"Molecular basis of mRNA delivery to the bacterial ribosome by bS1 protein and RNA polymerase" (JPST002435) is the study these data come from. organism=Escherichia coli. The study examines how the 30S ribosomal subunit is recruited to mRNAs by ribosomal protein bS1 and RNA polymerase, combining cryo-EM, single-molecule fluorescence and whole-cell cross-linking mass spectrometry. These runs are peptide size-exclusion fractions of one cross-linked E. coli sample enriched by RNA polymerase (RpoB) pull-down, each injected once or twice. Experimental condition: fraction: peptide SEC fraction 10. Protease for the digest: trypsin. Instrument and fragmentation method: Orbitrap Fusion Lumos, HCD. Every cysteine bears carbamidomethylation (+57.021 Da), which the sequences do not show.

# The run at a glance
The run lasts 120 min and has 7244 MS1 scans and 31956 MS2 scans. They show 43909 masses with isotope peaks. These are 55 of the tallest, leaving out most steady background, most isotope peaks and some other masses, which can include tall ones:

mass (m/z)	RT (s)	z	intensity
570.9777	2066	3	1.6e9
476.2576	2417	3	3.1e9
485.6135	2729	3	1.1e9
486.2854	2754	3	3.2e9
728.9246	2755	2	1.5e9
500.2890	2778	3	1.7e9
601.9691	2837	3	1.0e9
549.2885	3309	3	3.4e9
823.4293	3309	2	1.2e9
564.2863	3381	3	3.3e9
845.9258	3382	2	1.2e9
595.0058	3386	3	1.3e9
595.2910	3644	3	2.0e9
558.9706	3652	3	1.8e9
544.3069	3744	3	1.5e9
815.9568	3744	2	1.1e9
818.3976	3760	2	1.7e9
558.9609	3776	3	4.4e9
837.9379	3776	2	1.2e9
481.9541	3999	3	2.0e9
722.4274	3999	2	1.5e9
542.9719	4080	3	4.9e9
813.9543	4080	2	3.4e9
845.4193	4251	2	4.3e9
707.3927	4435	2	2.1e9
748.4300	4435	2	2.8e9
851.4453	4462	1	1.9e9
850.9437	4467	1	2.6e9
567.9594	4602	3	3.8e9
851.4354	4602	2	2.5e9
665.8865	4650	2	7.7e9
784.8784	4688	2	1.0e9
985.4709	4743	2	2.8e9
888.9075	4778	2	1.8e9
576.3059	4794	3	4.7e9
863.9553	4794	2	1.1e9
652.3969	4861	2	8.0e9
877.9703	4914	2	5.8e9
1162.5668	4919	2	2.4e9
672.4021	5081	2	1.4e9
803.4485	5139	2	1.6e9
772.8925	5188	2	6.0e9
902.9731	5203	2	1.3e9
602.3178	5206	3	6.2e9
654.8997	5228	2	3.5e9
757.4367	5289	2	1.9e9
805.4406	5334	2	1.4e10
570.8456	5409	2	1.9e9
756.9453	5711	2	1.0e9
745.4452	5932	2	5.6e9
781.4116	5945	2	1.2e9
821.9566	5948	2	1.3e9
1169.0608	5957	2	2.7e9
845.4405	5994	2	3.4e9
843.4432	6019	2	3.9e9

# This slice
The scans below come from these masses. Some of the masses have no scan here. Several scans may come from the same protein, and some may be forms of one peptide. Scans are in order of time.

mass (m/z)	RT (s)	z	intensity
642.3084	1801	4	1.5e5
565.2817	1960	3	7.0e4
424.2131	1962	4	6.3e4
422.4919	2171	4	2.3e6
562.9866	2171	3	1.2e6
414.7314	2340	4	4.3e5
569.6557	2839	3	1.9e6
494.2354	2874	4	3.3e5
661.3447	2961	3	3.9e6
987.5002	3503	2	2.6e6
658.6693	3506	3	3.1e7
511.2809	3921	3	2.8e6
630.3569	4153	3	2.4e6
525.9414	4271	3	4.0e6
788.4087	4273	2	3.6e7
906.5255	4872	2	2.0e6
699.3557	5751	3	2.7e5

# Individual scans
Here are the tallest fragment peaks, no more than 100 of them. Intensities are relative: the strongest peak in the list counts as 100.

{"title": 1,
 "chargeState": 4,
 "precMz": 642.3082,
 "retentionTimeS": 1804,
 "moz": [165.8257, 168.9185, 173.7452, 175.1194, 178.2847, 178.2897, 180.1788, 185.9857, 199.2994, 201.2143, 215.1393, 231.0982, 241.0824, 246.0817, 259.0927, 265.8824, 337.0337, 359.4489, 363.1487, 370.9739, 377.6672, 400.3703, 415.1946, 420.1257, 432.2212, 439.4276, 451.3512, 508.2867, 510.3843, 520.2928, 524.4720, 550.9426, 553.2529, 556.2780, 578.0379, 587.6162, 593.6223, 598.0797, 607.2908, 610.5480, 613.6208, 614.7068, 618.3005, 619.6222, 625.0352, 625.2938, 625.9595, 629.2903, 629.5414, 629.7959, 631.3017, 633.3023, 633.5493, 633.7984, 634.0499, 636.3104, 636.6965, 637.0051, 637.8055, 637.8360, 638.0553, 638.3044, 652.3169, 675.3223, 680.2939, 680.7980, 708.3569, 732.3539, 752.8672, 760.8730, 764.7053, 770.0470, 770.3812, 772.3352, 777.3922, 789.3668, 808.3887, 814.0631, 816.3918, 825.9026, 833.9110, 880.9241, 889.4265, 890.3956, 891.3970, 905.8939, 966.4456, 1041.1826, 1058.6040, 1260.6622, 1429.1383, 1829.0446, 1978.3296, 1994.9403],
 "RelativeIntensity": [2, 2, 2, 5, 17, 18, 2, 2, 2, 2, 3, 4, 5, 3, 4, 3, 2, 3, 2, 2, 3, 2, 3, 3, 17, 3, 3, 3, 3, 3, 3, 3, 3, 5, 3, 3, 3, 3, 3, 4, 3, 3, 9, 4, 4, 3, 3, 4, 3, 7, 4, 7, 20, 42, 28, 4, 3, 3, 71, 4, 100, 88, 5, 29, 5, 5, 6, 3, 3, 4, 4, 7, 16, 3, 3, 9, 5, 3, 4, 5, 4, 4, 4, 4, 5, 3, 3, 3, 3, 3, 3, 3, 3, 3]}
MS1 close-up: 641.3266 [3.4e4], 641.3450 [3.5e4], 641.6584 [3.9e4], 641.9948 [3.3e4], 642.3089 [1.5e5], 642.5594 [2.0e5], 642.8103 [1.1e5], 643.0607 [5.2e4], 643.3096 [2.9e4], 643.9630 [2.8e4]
Fragment assignments: 638.0553 (parent-NH3^4), 638.3044 (parent-NH3^4+i), 637.8055 (parent-H2O^4), 675.3223 (y5), 432.2212 (y3), 770.3812 (y18^3+i), 789.3668 (y6), 618.3005 (y4), 770.0470 (y18^3), 708.3569 (y11^2), 556.2780 (y13^3), 175.1194 (y1), 241.0824 (b2-H2O), 231.0982 (a2), 833.9110 (y13^2), 889.4265 (b14^2), 631.3017 (b15^3), 816.3918 (b13-H2O^2), 259.0927 (b2), 880.9241 (b14-NH3^2), 415.1946 (y3-NH3), 772.3352 (y6-NH3), 508.2867 (internal HLKE), 732.3539 (y17^3), 966.4456 (b16-NH3^2)
Top hit: EELERENNHLKEQQNGWQER, good, 90%
Protein: Cell division protein ZapB (zapB, P0AF38)

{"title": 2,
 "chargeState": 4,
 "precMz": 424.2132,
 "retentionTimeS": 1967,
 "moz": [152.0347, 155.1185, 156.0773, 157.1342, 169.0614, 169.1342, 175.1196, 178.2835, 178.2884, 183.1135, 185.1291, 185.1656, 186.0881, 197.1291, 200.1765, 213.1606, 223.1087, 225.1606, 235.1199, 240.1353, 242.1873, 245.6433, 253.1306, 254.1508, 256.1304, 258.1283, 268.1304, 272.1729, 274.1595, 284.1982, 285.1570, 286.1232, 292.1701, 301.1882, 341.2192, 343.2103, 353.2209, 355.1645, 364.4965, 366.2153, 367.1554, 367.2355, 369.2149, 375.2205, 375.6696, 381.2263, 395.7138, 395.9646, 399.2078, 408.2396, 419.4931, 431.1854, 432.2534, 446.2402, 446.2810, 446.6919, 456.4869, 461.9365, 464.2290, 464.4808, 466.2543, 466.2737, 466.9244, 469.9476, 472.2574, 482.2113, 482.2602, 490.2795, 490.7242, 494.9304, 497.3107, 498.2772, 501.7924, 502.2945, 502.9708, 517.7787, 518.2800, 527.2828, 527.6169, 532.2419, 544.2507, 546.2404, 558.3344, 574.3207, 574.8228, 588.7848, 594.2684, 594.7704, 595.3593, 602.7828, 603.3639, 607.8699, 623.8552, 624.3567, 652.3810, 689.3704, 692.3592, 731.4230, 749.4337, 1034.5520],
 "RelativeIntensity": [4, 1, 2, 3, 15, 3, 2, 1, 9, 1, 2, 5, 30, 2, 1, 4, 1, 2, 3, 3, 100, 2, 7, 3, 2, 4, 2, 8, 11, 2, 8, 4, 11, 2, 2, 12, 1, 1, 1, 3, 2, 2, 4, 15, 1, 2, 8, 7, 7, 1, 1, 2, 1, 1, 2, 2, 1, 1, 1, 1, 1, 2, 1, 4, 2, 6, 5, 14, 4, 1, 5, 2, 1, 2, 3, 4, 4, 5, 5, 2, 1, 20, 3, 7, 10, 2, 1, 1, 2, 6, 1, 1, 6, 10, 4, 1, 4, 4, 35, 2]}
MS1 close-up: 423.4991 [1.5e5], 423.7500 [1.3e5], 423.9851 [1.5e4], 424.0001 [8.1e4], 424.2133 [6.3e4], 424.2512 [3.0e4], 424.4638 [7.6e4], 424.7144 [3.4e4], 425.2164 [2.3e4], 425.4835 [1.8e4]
Fragment assignments: 546.2404 (b11^2), 490.2795 (y4), 343.2103 (y3), 272.1729 (y2), 602.7828 (b12^2), 482.2113 (b10^2), 731.4230 (y6), 366.2153 (y6^2), 175.1196 (y1), 446.6919 (b9^2), 245.6433 (y4^2), 594.7704 (b12-NH3^2+i), 603.3639 (y5), 594.2684 (b12-NH3^2), 364.4965 (b11^3)
Top hit: VMHSGAGHDAQIFAPR, good, 90%
Protein: Allantoate amidohydrolase (allC, P77425)

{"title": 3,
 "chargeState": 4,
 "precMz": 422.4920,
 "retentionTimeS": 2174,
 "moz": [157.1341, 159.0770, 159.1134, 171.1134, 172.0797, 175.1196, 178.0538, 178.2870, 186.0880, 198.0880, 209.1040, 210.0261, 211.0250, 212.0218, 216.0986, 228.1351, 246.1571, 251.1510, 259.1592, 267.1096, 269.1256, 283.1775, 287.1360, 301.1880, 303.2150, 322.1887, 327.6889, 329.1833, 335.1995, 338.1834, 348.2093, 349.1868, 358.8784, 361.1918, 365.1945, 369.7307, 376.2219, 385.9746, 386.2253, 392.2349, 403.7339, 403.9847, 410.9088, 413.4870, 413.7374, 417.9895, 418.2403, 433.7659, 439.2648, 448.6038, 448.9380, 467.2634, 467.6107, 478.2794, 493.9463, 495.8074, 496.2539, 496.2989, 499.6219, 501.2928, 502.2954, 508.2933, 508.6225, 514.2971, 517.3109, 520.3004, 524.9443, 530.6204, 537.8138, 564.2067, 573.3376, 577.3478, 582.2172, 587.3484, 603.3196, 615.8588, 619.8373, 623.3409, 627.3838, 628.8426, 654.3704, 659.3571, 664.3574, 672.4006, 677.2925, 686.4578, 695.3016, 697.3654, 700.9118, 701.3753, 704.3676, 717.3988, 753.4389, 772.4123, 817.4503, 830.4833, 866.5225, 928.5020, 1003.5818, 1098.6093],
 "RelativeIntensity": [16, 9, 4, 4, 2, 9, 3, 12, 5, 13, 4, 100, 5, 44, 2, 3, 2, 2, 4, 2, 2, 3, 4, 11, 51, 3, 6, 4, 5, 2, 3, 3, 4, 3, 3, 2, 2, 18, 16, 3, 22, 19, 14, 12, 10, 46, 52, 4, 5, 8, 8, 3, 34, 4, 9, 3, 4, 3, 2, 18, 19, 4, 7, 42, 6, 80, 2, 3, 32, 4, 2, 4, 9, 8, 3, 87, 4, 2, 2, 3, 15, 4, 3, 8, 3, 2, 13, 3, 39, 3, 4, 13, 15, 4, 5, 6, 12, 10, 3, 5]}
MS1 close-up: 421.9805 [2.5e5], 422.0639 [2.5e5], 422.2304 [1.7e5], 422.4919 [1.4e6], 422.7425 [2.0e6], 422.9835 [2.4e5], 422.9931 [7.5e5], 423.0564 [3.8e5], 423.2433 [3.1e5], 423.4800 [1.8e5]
Fragment assignments: 615.8588 (y11^2), 520.3004 (y15^3), 418.2403 (y3), 303.2150 (y2), 417.9895 (parent-H2O^4), 700.9118 (y13^2), 467.6107 (y13^3), 537.8138 (y9^2), 502.2954 (y8^2), 501.2928 (y14^3), 753.4389 (y6), 654.3704 (y5), 410.9088 (y11^3), 198.0880 (internal GTG-H2O), 866.5225 (y7), 159.0770 (internal GT), 175.1196 (y1), 587.3484 (y10^2), 448.9380 (y12^3+i), 672.4006 (y12^2), 448.6038 (y12^3), 517.3109 (y4), 327.6889 (y5^2), 186.0880 (b3), 335.1995 (y8^3), 287.1360 (b4), 508.2933 (b12-H2O^2), 209.1040 (internal AH), 358.8784 (y9^3), 329.1833 (internal GTGL), 433.7659 (y7^2), 259.1592 (y4^2), 496.2539 (b7-H2O), 171.1134 (internal GL), 365.1945 (internal GVAH), 228.1351 (internal GLG), 1003.5818 (y8), 322.1887 (internal AHL), 251.1510 (internal HL), 216.0986 (internal GTG), 269.1256 (b4-H2O), 376.2219 (y14^4)
Top hit: GAGTGLGVAHLVHVDKR, firm, 99%
Protein: Glucokinase (glk, P0A6V9)

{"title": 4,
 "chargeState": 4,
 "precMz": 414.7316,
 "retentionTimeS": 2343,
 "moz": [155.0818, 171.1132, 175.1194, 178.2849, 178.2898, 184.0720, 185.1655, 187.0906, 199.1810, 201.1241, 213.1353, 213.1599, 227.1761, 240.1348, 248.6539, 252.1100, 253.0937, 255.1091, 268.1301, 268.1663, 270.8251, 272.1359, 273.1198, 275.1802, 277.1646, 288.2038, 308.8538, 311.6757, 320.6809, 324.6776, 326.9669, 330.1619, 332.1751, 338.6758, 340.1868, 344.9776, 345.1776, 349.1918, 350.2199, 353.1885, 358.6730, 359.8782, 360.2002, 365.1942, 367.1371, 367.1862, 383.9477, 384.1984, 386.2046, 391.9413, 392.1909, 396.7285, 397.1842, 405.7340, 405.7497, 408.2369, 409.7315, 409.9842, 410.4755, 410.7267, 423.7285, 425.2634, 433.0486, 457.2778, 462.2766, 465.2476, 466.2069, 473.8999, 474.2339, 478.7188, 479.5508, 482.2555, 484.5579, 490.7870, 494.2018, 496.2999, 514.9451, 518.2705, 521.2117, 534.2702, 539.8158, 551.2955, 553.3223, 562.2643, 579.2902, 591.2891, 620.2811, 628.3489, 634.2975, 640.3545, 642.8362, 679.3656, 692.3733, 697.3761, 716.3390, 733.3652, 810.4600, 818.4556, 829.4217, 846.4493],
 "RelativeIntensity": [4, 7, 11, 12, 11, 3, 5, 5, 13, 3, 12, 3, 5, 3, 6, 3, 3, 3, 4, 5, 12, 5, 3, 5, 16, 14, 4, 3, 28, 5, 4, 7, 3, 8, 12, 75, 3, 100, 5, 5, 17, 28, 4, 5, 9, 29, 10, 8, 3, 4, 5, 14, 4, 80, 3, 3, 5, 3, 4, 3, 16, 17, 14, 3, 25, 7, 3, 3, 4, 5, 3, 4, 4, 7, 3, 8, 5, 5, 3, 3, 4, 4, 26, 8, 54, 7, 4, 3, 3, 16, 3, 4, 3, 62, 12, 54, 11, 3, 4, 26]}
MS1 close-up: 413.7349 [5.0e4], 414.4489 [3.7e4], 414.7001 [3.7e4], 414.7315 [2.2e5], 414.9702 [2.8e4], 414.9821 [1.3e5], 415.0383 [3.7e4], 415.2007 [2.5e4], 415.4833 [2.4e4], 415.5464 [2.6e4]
Fragment assignments: 349.1918 (y7^2), 405.7340 (y8^2), 697.3761 (y7), 579.2902 (b5), 733.3652 (b7), 367.1862 (b7^2), 320.6809 (y6^2), 359.8782 (y11^3), 846.4493 (b8), 553.3223 (y5), 462.2766 (y9^2), 425.2634 (y3), 358.6730 (b7-NH3^2), 423.7285 (b8^2), 640.3545 (y6), 277.1646 (y5^2), 396.7285 (y8-H2O^2), 288.2038 (y2), 199.1810 (internal LL-CO), 716.3390 (b7-NH3), 213.1353 (y3^2), 270.8251 (y8^3), 340.1868 (y7-H2O^2), 175.1194 (y1), 810.4600 (y8), 367.1371 (internal HDN), 338.6758 (b6^2), 562.2643 (b5-NH3), 496.2999 (y4), 171.1132 (internal GL), 465.2476 (b4), 490.7870 (y10^2), 330.1619 (b6-NH3^2), 248.6539 (y4^2), 514.9451 (y15^3), 185.1655 (a2), 350.2199 (b3), 227.1761 (internal LL), 268.1663 (internal PGL), 410.4755 (parent-NH3^4), 155.0818 (internal PG), 829.4217 (b8-NH3), 551.2955 (a5), 679.3656 (y7-H2O), 253.0937 (internal HD), 818.4556 (a8), 273.1198 (internal GSGA), 410.7267 (parent-NH3^4+i), 408.2369 (y3-NH3), 213.1599 (b2), 466.2069 (internal VHDN), 311.6757 (y6-H2O^2)
Top hit: IVHDNPGLLGSGAHLR, firm, 99%
Protein: Glucokinase (glk, P0A6V9)

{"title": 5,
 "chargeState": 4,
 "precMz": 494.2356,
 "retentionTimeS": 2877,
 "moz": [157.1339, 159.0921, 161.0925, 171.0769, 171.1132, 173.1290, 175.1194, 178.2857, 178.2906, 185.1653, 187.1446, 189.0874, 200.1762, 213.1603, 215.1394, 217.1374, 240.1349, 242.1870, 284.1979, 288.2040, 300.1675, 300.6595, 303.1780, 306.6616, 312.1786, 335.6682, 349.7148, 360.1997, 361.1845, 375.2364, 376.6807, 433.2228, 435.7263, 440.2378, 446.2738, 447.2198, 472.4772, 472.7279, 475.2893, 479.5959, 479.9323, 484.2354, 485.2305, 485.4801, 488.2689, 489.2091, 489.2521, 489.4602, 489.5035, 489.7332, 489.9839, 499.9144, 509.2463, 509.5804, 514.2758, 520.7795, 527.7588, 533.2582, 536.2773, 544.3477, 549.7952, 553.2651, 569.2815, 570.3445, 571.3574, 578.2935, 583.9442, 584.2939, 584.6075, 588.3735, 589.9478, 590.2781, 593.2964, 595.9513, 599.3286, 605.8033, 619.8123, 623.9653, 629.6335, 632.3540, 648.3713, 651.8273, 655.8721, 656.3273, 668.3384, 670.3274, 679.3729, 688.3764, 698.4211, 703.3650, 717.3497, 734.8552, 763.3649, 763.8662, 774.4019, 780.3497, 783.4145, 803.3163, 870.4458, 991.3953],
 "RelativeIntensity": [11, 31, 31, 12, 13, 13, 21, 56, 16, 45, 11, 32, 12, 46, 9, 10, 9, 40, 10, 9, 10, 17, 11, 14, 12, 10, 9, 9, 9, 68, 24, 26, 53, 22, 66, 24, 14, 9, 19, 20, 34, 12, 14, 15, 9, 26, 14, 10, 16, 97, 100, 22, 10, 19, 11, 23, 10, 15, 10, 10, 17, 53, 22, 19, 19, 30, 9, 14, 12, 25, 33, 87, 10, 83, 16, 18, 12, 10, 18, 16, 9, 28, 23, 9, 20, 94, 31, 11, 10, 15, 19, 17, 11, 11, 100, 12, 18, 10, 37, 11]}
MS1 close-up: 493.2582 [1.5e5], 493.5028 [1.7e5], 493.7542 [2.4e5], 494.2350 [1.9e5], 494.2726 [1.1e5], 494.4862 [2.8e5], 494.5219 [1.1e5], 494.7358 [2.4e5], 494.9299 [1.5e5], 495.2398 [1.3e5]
Fragment assignments: 489.9839 (parent-NH3^4), 489.7332 (parent-H2O^4), 670.3274 (y5), 595.9513 (y15^3), 435.7263 (y7^2), 553.2651 (y14^3), 870.4458 (y7), 189.0874 (b2), 161.0925 (a2), 578.2935 (y10^2), 651.8273 (y11^2), 520.7795 (y9^2), 569.2815 (y4), 440.2378 (y3), 175.1194 (y1), 717.3497 (y12^2), 629.6335 (y16^3), 783.4145 (y6), 472.4772 (y16^4), 171.0769 (b2-H2O), 991.3953 (b9), 303.1780 (y2), 335.6682 (y5^2), 472.7279 (y16^4+i)
Top hit: STQSHMFDGISLTEHQR, firm, 99%
Protein: Periplasmic protein CpxP (cpxP, P0AE85)

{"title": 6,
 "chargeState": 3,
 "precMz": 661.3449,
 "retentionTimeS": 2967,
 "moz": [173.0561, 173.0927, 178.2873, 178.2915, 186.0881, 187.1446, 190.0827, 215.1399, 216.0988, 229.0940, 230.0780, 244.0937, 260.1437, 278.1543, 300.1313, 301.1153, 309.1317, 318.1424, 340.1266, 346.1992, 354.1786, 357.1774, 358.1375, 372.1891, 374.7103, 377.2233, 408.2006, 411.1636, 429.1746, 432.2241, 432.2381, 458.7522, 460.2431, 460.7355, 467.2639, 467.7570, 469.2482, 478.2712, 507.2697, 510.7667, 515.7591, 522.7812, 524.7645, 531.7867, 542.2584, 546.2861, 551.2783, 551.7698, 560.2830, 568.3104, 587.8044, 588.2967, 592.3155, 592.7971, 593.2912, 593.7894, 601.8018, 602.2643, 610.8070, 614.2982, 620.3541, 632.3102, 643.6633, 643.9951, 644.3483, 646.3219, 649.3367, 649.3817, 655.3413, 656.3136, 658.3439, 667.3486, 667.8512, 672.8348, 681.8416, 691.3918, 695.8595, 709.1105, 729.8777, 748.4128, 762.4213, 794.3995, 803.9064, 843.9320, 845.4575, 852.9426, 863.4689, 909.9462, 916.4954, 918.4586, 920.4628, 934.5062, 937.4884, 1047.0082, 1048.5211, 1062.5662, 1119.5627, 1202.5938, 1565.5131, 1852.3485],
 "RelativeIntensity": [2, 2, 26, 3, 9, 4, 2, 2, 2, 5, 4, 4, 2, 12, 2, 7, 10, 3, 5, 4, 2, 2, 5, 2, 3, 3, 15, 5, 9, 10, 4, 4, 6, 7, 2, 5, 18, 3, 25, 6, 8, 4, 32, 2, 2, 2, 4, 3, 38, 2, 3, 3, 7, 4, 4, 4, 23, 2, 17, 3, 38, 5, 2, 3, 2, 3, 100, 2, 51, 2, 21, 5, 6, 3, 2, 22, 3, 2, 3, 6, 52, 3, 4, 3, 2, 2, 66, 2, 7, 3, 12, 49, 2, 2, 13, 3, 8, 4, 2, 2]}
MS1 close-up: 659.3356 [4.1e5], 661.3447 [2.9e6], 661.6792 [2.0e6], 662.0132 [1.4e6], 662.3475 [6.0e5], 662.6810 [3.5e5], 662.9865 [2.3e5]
Fragment assignments: 649.3367 (y6), 863.4689 (y8), 762.4213 (y7), 655.3413 (parent-H2O^3), 934.5062 (y9), 560.2830 (b12^2), 620.3541 (b6), 524.7645 (b11^2), 507.2697 (b5), 601.8018 (b13-H2O^2), 691.3918 (b7), 658.3439 (b14-H2O^2), 610.8070 (b13^2), 408.2006 (b4), 1048.5211 (b11), 278.1543 (y2), 920.4628 (b10), 432.2241 (b9^2), 309.1317 (b3), 186.0881 (internal GQ), 515.7591 (b11-H2O^2), 1119.5627 (b12), 592.3155 (y5), 460.7355 (b10^2), 301.1153 (internal DGQ), 916.4954 (y9-H2O), 748.4128 (b8), 667.8512 (b14^2+i), 467.7570 (y9^2), 632.3102 (y6-NH3), 358.1375 (internal GDGQ), 667.3486 (b14^2), 551.2783 (b12-H2O^2), 244.0937 (internal AGD), 522.7812 (y10-H2O^2), 346.1992 (b7^2), 1202.5938 (b13-H2O), 230.0780 (internal GDG), 458.7522 (y9-H2O^2), 187.1446 (internal TL-CO), 432.2381 (y8^2), 478.2712 (y4), 794.3995 (b17-H2O^2), 377.2233 (y3), 918.4586 (b19^2), 551.7698 (b12-NH3^2), 1062.5662 (y10), 695.8595 (b15^2), 374.7103 (b8^2), 843.9320 (b18-H2O^2), 672.8348 (y14-H2O^2), 646.3219 (y13^2), 852.9426 (b18^2), 357.1774 (internal IAGD), 845.4575 (y8-H2O), 372.1891 (internal GNTV), 531.7867 (y10^2), 909.9462 (b19-NH3^2), 681.8416 (y14^2), 215.1399 (internal TL), 216.0988 (internal NT), 260.1437 (y2-H2O), 173.0927 (internal AT), 173.0561 (internal GD)
Top hit: NGHVVIAGDGQATLGNTVMK, firm, 99%
Protein: ATP-dependent protease subunit HslV (hslV, P0A7C0)

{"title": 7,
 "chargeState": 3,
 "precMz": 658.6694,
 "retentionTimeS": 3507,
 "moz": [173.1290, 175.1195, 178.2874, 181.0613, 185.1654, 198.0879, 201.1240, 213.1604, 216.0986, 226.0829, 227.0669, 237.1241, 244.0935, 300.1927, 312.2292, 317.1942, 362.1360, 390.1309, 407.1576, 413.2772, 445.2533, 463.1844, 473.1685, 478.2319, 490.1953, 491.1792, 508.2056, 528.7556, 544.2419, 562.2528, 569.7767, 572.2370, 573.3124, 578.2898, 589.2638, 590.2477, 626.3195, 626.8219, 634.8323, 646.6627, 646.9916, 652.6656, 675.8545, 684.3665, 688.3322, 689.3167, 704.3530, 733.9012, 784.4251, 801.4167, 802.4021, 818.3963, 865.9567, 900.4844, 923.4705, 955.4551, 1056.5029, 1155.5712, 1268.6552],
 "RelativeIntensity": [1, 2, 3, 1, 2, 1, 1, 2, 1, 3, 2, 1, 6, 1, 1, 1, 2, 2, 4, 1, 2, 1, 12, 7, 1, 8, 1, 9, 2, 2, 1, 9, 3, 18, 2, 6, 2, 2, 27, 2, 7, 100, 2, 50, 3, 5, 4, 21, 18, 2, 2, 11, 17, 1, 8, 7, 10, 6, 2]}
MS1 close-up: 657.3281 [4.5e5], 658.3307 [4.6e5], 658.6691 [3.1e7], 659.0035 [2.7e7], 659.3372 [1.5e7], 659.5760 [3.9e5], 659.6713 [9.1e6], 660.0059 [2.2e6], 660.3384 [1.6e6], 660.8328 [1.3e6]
Fragment assignments: 652.6656 (parent-H2O^3), 684.3665 (y12^2), 634.8323 (y11^2), 733.9012 (y13^2), 578.2898 (y10^2), 784.4251 (y14^2), 865.9567 (y15^2), 818.3963 (y7), 1056.5029 (y9), 528.7556 (y9^2), 491.1792 (b4-NH3), 923.4705 (y16^2), 478.2319 (y8^2), 955.4551 (y8), 244.0935 (b2), 590.2477 (b5-NH3), 1155.5712 (y10), 689.3167 (b6-NH3), 407.1576 (b3), 704.3530 (y6), 688.3322 (b6-H2O), 573.3124 (y5), 226.0829 (b2-H2O), 1268.6552 (y11), 390.1309 (b3-NH3), 626.8219 (b11-H2O^2), 675.8545 (y12-NH3^2), 589.2638 (b5-H2O), 227.0669 (b2-NH3), 801.4167 (b7-H2O), 445.2533 (y4), 626.3195 (y11-NH3^2), 175.1195 (y1), 802.4021 (b7-NH3), 213.1604 (internal VI), 185.1654 (internal VI-CO), 201.1240 (internal TV), 490.1953 (b4-H2O), 216.0986 (a2), 300.1927 (internal TVV), 317.1942 (y3), 173.1290 (internal TV-CO), 413.2772 (internal TVVI), 900.4844 (b8-H2O), 508.2056 (b4), 312.2292 (internal VVI), 569.7767 (y10-NH3^2)
Top hit: QDYTVVIVTHNMQQAAR, firm, 99%
Protein: Phosphate import ATP-binding protein PstB (pstB, P0AAH2)

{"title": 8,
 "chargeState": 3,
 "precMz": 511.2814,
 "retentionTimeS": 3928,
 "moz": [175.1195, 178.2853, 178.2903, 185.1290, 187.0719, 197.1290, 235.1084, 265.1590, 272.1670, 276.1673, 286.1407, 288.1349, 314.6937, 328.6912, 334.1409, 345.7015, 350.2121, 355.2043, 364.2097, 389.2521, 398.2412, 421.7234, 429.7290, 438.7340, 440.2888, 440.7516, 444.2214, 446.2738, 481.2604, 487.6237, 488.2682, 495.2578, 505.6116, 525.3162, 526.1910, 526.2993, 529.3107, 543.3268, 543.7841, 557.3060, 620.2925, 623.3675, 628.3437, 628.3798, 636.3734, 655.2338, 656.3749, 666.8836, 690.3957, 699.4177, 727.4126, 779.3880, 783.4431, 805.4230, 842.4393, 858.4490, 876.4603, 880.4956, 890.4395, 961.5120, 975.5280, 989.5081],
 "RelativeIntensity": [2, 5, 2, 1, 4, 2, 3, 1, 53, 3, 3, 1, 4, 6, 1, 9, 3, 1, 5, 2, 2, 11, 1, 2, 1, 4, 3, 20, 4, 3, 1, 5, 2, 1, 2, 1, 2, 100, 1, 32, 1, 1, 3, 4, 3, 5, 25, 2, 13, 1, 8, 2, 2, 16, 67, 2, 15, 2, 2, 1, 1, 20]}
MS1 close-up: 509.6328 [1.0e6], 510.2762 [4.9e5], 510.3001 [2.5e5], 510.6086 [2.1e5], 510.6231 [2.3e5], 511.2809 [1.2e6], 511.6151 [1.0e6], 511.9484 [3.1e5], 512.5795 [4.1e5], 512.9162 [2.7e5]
Fragment assignments: 543.3268 (y5), 842.4393 (b8), 272.1670 (y5^2), 557.3060 (b5), 656.3749 (b6), 446.2738 (y4), 989.5081 (b9), 805.4230 (y7), 876.4603 (y8), 690.3957 (y6), 421.7234 (b8^2), 345.7015 (y6^2), 727.4126 (b7), 328.6912 (b6^2), 495.2578 (b9^2), 364.2097 (b7^2), 187.0719 (internal DA), 628.3798 (a6), 444.2214 (b4), 286.1407 (internal VAD), 276.1673 (y2), 175.1195 (y1), 389.2521 (y3), 438.7340 (y8^2), 858.4490 (y8-H2O), 529.3107 (a5), 355.2043 (b7-H2O^2), 526.2993 (y5-NH3), 975.5280 (y9), 961.5120 (a9), 488.2682 (y9^2), 185.1290 (internal AL), 543.7841 (b10^2), 334.1409 (internal ADF), 525.3162 (y5-H2O), 699.4177 (a7), 429.7290 (y8-H2O^2)
Top hit: TRDALVADFPGLTR, firm, 99%
Protein: GTPase Der (der, P0A6P6)
Probable co-eluting peptide: HASDDEPFSALAFK, charge 3, m/z 512.25; its peaks: 526.1910 (b5), 636.3734 (y6), 655.2338 (b6), 783.4431 (y7), 880.4956 (y8)

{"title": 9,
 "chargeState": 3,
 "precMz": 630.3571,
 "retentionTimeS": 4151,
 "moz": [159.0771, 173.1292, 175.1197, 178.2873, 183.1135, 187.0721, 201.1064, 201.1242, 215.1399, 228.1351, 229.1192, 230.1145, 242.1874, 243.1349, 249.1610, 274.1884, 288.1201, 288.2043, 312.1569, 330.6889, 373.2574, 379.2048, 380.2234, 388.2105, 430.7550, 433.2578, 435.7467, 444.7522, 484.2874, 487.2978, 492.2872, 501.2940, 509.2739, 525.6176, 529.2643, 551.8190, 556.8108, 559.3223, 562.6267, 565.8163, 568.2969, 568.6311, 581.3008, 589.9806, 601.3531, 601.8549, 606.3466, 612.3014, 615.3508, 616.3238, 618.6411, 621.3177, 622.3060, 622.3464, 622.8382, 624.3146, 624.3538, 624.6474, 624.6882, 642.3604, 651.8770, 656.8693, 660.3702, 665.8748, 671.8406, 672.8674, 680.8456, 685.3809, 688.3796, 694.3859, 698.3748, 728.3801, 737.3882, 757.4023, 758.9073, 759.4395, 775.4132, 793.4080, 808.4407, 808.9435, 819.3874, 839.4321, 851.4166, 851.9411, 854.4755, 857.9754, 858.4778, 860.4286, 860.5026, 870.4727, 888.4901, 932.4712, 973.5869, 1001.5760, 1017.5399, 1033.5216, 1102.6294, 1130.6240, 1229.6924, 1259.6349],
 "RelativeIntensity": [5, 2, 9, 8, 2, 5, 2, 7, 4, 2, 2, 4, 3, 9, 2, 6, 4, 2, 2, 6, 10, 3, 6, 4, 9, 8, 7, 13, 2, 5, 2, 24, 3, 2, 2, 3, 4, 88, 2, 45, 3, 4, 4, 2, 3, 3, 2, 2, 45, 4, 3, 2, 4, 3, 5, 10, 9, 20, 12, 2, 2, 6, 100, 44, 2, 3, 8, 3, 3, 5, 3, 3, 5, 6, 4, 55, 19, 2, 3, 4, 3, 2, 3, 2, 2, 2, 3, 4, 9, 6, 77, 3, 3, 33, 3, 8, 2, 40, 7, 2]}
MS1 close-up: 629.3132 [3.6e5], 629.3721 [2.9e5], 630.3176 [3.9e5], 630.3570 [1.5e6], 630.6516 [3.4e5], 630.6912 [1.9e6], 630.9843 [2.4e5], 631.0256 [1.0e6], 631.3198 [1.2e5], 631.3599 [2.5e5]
Fragment assignments: 660.3702 (y6), 559.3223 (y5), 888.4901 (b8), 759.4395 (y7), 565.8163 (b10^2), 615.3508 (b11^2), 665.8748 (b12^2), 1130.6240 (b10), 1001.5760 (b9), 501.2940 (b9^2), 775.4132 (b7), 444.7522 (b8^2), 624.6882 (parent-NH3^3), 373.2574 (y3), 860.5026 (a8), 243.1349 (internal LE), 624.3538 (parent-H2O^3), 175.1197 (y1), 433.2578 (b3), 435.7467 (b8-H2O^2), 201.1242 (internal SI), 1229.6924 (b11), 330.6889 (y6^2), 380.2234 (y7^2), 757.4023 (b7-H2O), 656.8693 (b12-H2O^2), 274.1884 (y2), 187.0721 (internal GE), 159.0771 (internal GT), 694.3859 (b13^2), 215.1399 (internal LE-CO), 808.9435 (b15^2+i), 288.1201 (internal TGE), 758.9073 (b14^2), 556.8108 (b10-H2O^2), 388.2105 (b7^2), 973.5869 (a9), 808.4407 (b15^2), 379.2048 (b7-H2O^2), 858.4778 (b16^2+i), 688.3796 (b6), 685.3809 (b13-H2O^2), 492.2872 (b9-H2O^2), 606.3466 (b11-H2O^2), 642.3604 (y6-H2O), 183.1135 (internal SI-H2O), 857.9754 (b16^2), 173.1292 (internal SI-CO), 1102.6294 (a10), 484.2874 (y4-H2O), 229.1192 (internal EV), 249.1610 (a2)
Top hit: LYRPGTSILEVTGEVVR, firm, 99%
Protein: Xaa-Pro aminopeptidase (pepP, P15034)

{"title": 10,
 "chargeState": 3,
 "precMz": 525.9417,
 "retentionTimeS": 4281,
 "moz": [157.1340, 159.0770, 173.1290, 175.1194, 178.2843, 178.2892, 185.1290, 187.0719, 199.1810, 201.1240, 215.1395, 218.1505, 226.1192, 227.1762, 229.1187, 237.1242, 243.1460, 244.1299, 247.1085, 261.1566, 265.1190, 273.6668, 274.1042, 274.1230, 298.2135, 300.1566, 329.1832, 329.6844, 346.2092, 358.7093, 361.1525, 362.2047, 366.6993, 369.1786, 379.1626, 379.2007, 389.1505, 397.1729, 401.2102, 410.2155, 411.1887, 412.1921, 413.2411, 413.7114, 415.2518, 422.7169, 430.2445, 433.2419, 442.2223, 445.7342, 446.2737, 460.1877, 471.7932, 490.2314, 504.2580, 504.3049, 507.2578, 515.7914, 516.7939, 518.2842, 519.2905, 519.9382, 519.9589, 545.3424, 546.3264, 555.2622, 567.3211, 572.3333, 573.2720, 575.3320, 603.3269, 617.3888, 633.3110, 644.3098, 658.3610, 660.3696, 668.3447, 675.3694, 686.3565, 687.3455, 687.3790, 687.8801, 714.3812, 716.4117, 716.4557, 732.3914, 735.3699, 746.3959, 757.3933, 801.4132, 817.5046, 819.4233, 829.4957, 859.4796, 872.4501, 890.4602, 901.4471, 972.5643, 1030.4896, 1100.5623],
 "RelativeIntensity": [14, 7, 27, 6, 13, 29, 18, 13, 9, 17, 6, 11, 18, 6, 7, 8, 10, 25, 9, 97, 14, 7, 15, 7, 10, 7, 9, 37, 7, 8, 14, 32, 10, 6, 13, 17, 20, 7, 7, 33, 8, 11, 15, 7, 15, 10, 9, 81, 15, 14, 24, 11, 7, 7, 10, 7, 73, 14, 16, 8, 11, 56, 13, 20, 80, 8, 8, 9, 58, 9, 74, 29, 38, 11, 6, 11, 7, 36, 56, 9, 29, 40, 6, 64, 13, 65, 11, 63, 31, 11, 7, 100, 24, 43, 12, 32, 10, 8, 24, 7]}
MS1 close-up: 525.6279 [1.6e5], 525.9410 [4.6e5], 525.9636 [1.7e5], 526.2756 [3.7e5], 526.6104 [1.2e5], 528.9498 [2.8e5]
Fragment assignments: 819.4233 (y8), 433.2419 (y4), 546.3264 (y5), 732.3914 (y7), 573.2720 (b5), 519.9382 (parent-H2O^3), 686.3565 (b6), 675.3694 (y6), 410.2155 (y8^2), 890.4602 (y9), 757.3933 (b7), 1030.4896 (b10), 389.1505 (internal LCD), 185.1290 (b2), 201.1240 (y2-NH3), 274.1042 (internal SGE), 445.7342 (y9^2), 157.1340 (a2), 872.4501 (y9-H2O), 801.4132 (y8-H2O), 460.1877 (internal ALCD), 218.1505 (y2), 366.6993 (y7^2), 298.2135 (b3), 901.4471 (b9), 687.3455 (y13-H2O^2), 329.1832 (y3-NH3), 555.2622 (b5-H2O), 300.1566 (internal DIA), 346.2092 (y3), 273.6668 (y5^2), 1100.5623 (y11-H2O), 401.2102 (y8-H2O^2), 668.3447 (b6-H2O), 658.3610 (a6), 714.3812 (y7-H2O)
Top hit: LALCDIASGEISQAK, firm, 99%
Protein: Glucokinase (glk, P0A6V9)

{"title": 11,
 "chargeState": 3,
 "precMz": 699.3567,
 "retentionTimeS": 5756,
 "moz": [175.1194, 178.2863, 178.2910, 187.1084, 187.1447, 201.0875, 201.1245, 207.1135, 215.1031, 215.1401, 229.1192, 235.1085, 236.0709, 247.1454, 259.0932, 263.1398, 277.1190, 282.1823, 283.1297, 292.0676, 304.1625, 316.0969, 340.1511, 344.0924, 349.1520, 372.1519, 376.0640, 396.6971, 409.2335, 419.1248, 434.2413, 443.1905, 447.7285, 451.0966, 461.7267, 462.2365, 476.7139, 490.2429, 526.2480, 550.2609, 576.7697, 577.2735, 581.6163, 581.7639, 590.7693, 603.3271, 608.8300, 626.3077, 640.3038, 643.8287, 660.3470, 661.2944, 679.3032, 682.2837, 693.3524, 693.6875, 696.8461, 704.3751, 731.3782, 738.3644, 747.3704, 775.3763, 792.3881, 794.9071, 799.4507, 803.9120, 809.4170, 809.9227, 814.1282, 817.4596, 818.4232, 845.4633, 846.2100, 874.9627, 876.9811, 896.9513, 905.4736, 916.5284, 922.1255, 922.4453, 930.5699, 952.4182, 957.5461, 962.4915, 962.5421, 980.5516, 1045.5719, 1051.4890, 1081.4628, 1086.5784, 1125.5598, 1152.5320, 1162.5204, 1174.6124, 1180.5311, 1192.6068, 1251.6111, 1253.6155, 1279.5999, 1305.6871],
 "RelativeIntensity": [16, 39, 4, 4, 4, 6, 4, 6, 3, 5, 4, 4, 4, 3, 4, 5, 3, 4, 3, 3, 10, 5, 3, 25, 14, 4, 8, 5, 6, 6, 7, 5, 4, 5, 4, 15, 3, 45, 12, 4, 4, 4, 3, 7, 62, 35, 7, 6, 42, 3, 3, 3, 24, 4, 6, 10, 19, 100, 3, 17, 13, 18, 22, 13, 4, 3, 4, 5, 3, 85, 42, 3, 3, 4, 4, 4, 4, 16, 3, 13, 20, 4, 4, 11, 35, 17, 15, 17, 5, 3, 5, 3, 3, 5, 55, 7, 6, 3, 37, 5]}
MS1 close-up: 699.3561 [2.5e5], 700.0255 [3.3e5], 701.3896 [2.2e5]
Fragment assignments: 704.3751 (y5), 817.4596 (y6), 590.7693 (b9^2), 1180.5311 (b9), 490.2429 (y3), 640.3038 (b10^2), 1279.5999 (b10), 603.3271 (y4), 696.8461 (b11^2), 775.3763 (b6), 1051.4890 (b8), 738.3644 (b12-H2O^2), 916.5284 (y7), 175.1194 (y1), 1045.5719 (y8), 747.3704 (b12^2), 794.9071 (b13-H2O^2), 922.4453 (b7), 526.2480 (b8^2), 304.1625 (y2), 693.6875 (parent-H2O^3+i), 581.7639 (b9-H2O^2), 409.2335 (y6^2), 1251.6111 (a10), 693.3524 (parent-H2O^3), 1174.6124 (y9), 215.1401 (internal IT), 229.1192 (internal EV), 896.9513 (b14^2), 201.1245 (internal EV-CO), 799.4507 (y6-H2O), 461.7267 (b7^2), 187.1447 (internal IT-CO), 259.0932 (internal EE), 803.9120 (b13^2), 660.3470 (b5), 1162.5204 (b9-H2O), 1152.5320 (a9), 277.1190 (internal FE), 247.1454 (b2)
Top hit: VFRQEDFEEVITLWER, firm, 99%
Protein: Acetyltransferase YpeA (ypeA, P63421)

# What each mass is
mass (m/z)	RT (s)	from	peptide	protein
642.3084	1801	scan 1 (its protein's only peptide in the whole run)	EELERENNHLKEQQNGWQER	zapB (rests on one peptide)
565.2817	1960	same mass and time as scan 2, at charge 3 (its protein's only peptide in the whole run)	VMHSGAGHDAQIFAPR	allC (rests on one peptide)
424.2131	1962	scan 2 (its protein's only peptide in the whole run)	VMHSGAGHDAQIFAPR	allC (rests on one peptide)
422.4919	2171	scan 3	GAGTGLGVAHLVHVDKR	glk
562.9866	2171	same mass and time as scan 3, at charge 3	GAGTGLGVAHLVHVDKR	glk
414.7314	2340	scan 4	IVHDNPGLLGSGAHLR	glk
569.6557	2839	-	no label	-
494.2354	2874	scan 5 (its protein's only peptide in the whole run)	STQSHMFDGISLTEHQR	cpxP (rests on one peptide)
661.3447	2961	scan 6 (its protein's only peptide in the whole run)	NGHVVIAGDGQATLGNTVMK	hslV (rests on one peptide)
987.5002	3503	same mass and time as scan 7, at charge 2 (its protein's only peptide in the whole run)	QDYTVVIVTHNMQQAAR	pstB (rests on one peptide)
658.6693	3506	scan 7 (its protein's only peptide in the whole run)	QDYTVVIVTHNMQQAAR	pstB (rests on one peptide)
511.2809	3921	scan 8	TRDALVADFPGLTR	der
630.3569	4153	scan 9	LYRPGTSILEVTGEVVR	pepP
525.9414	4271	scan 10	LALCDIASGEISQAK	glk
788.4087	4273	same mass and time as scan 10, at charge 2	LALCDIASGEISQAK	glk
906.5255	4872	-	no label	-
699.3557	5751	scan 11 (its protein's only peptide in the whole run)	VFRQEDFEEVITLWER	ypeA (rests on one peptide)

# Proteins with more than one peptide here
- Scans 3, 4 and 10: 3 peptides of Glucokinase (glk, P0A6V9). These scans cover residues 17-31, 134-150 and 299-314 of its 321 residues.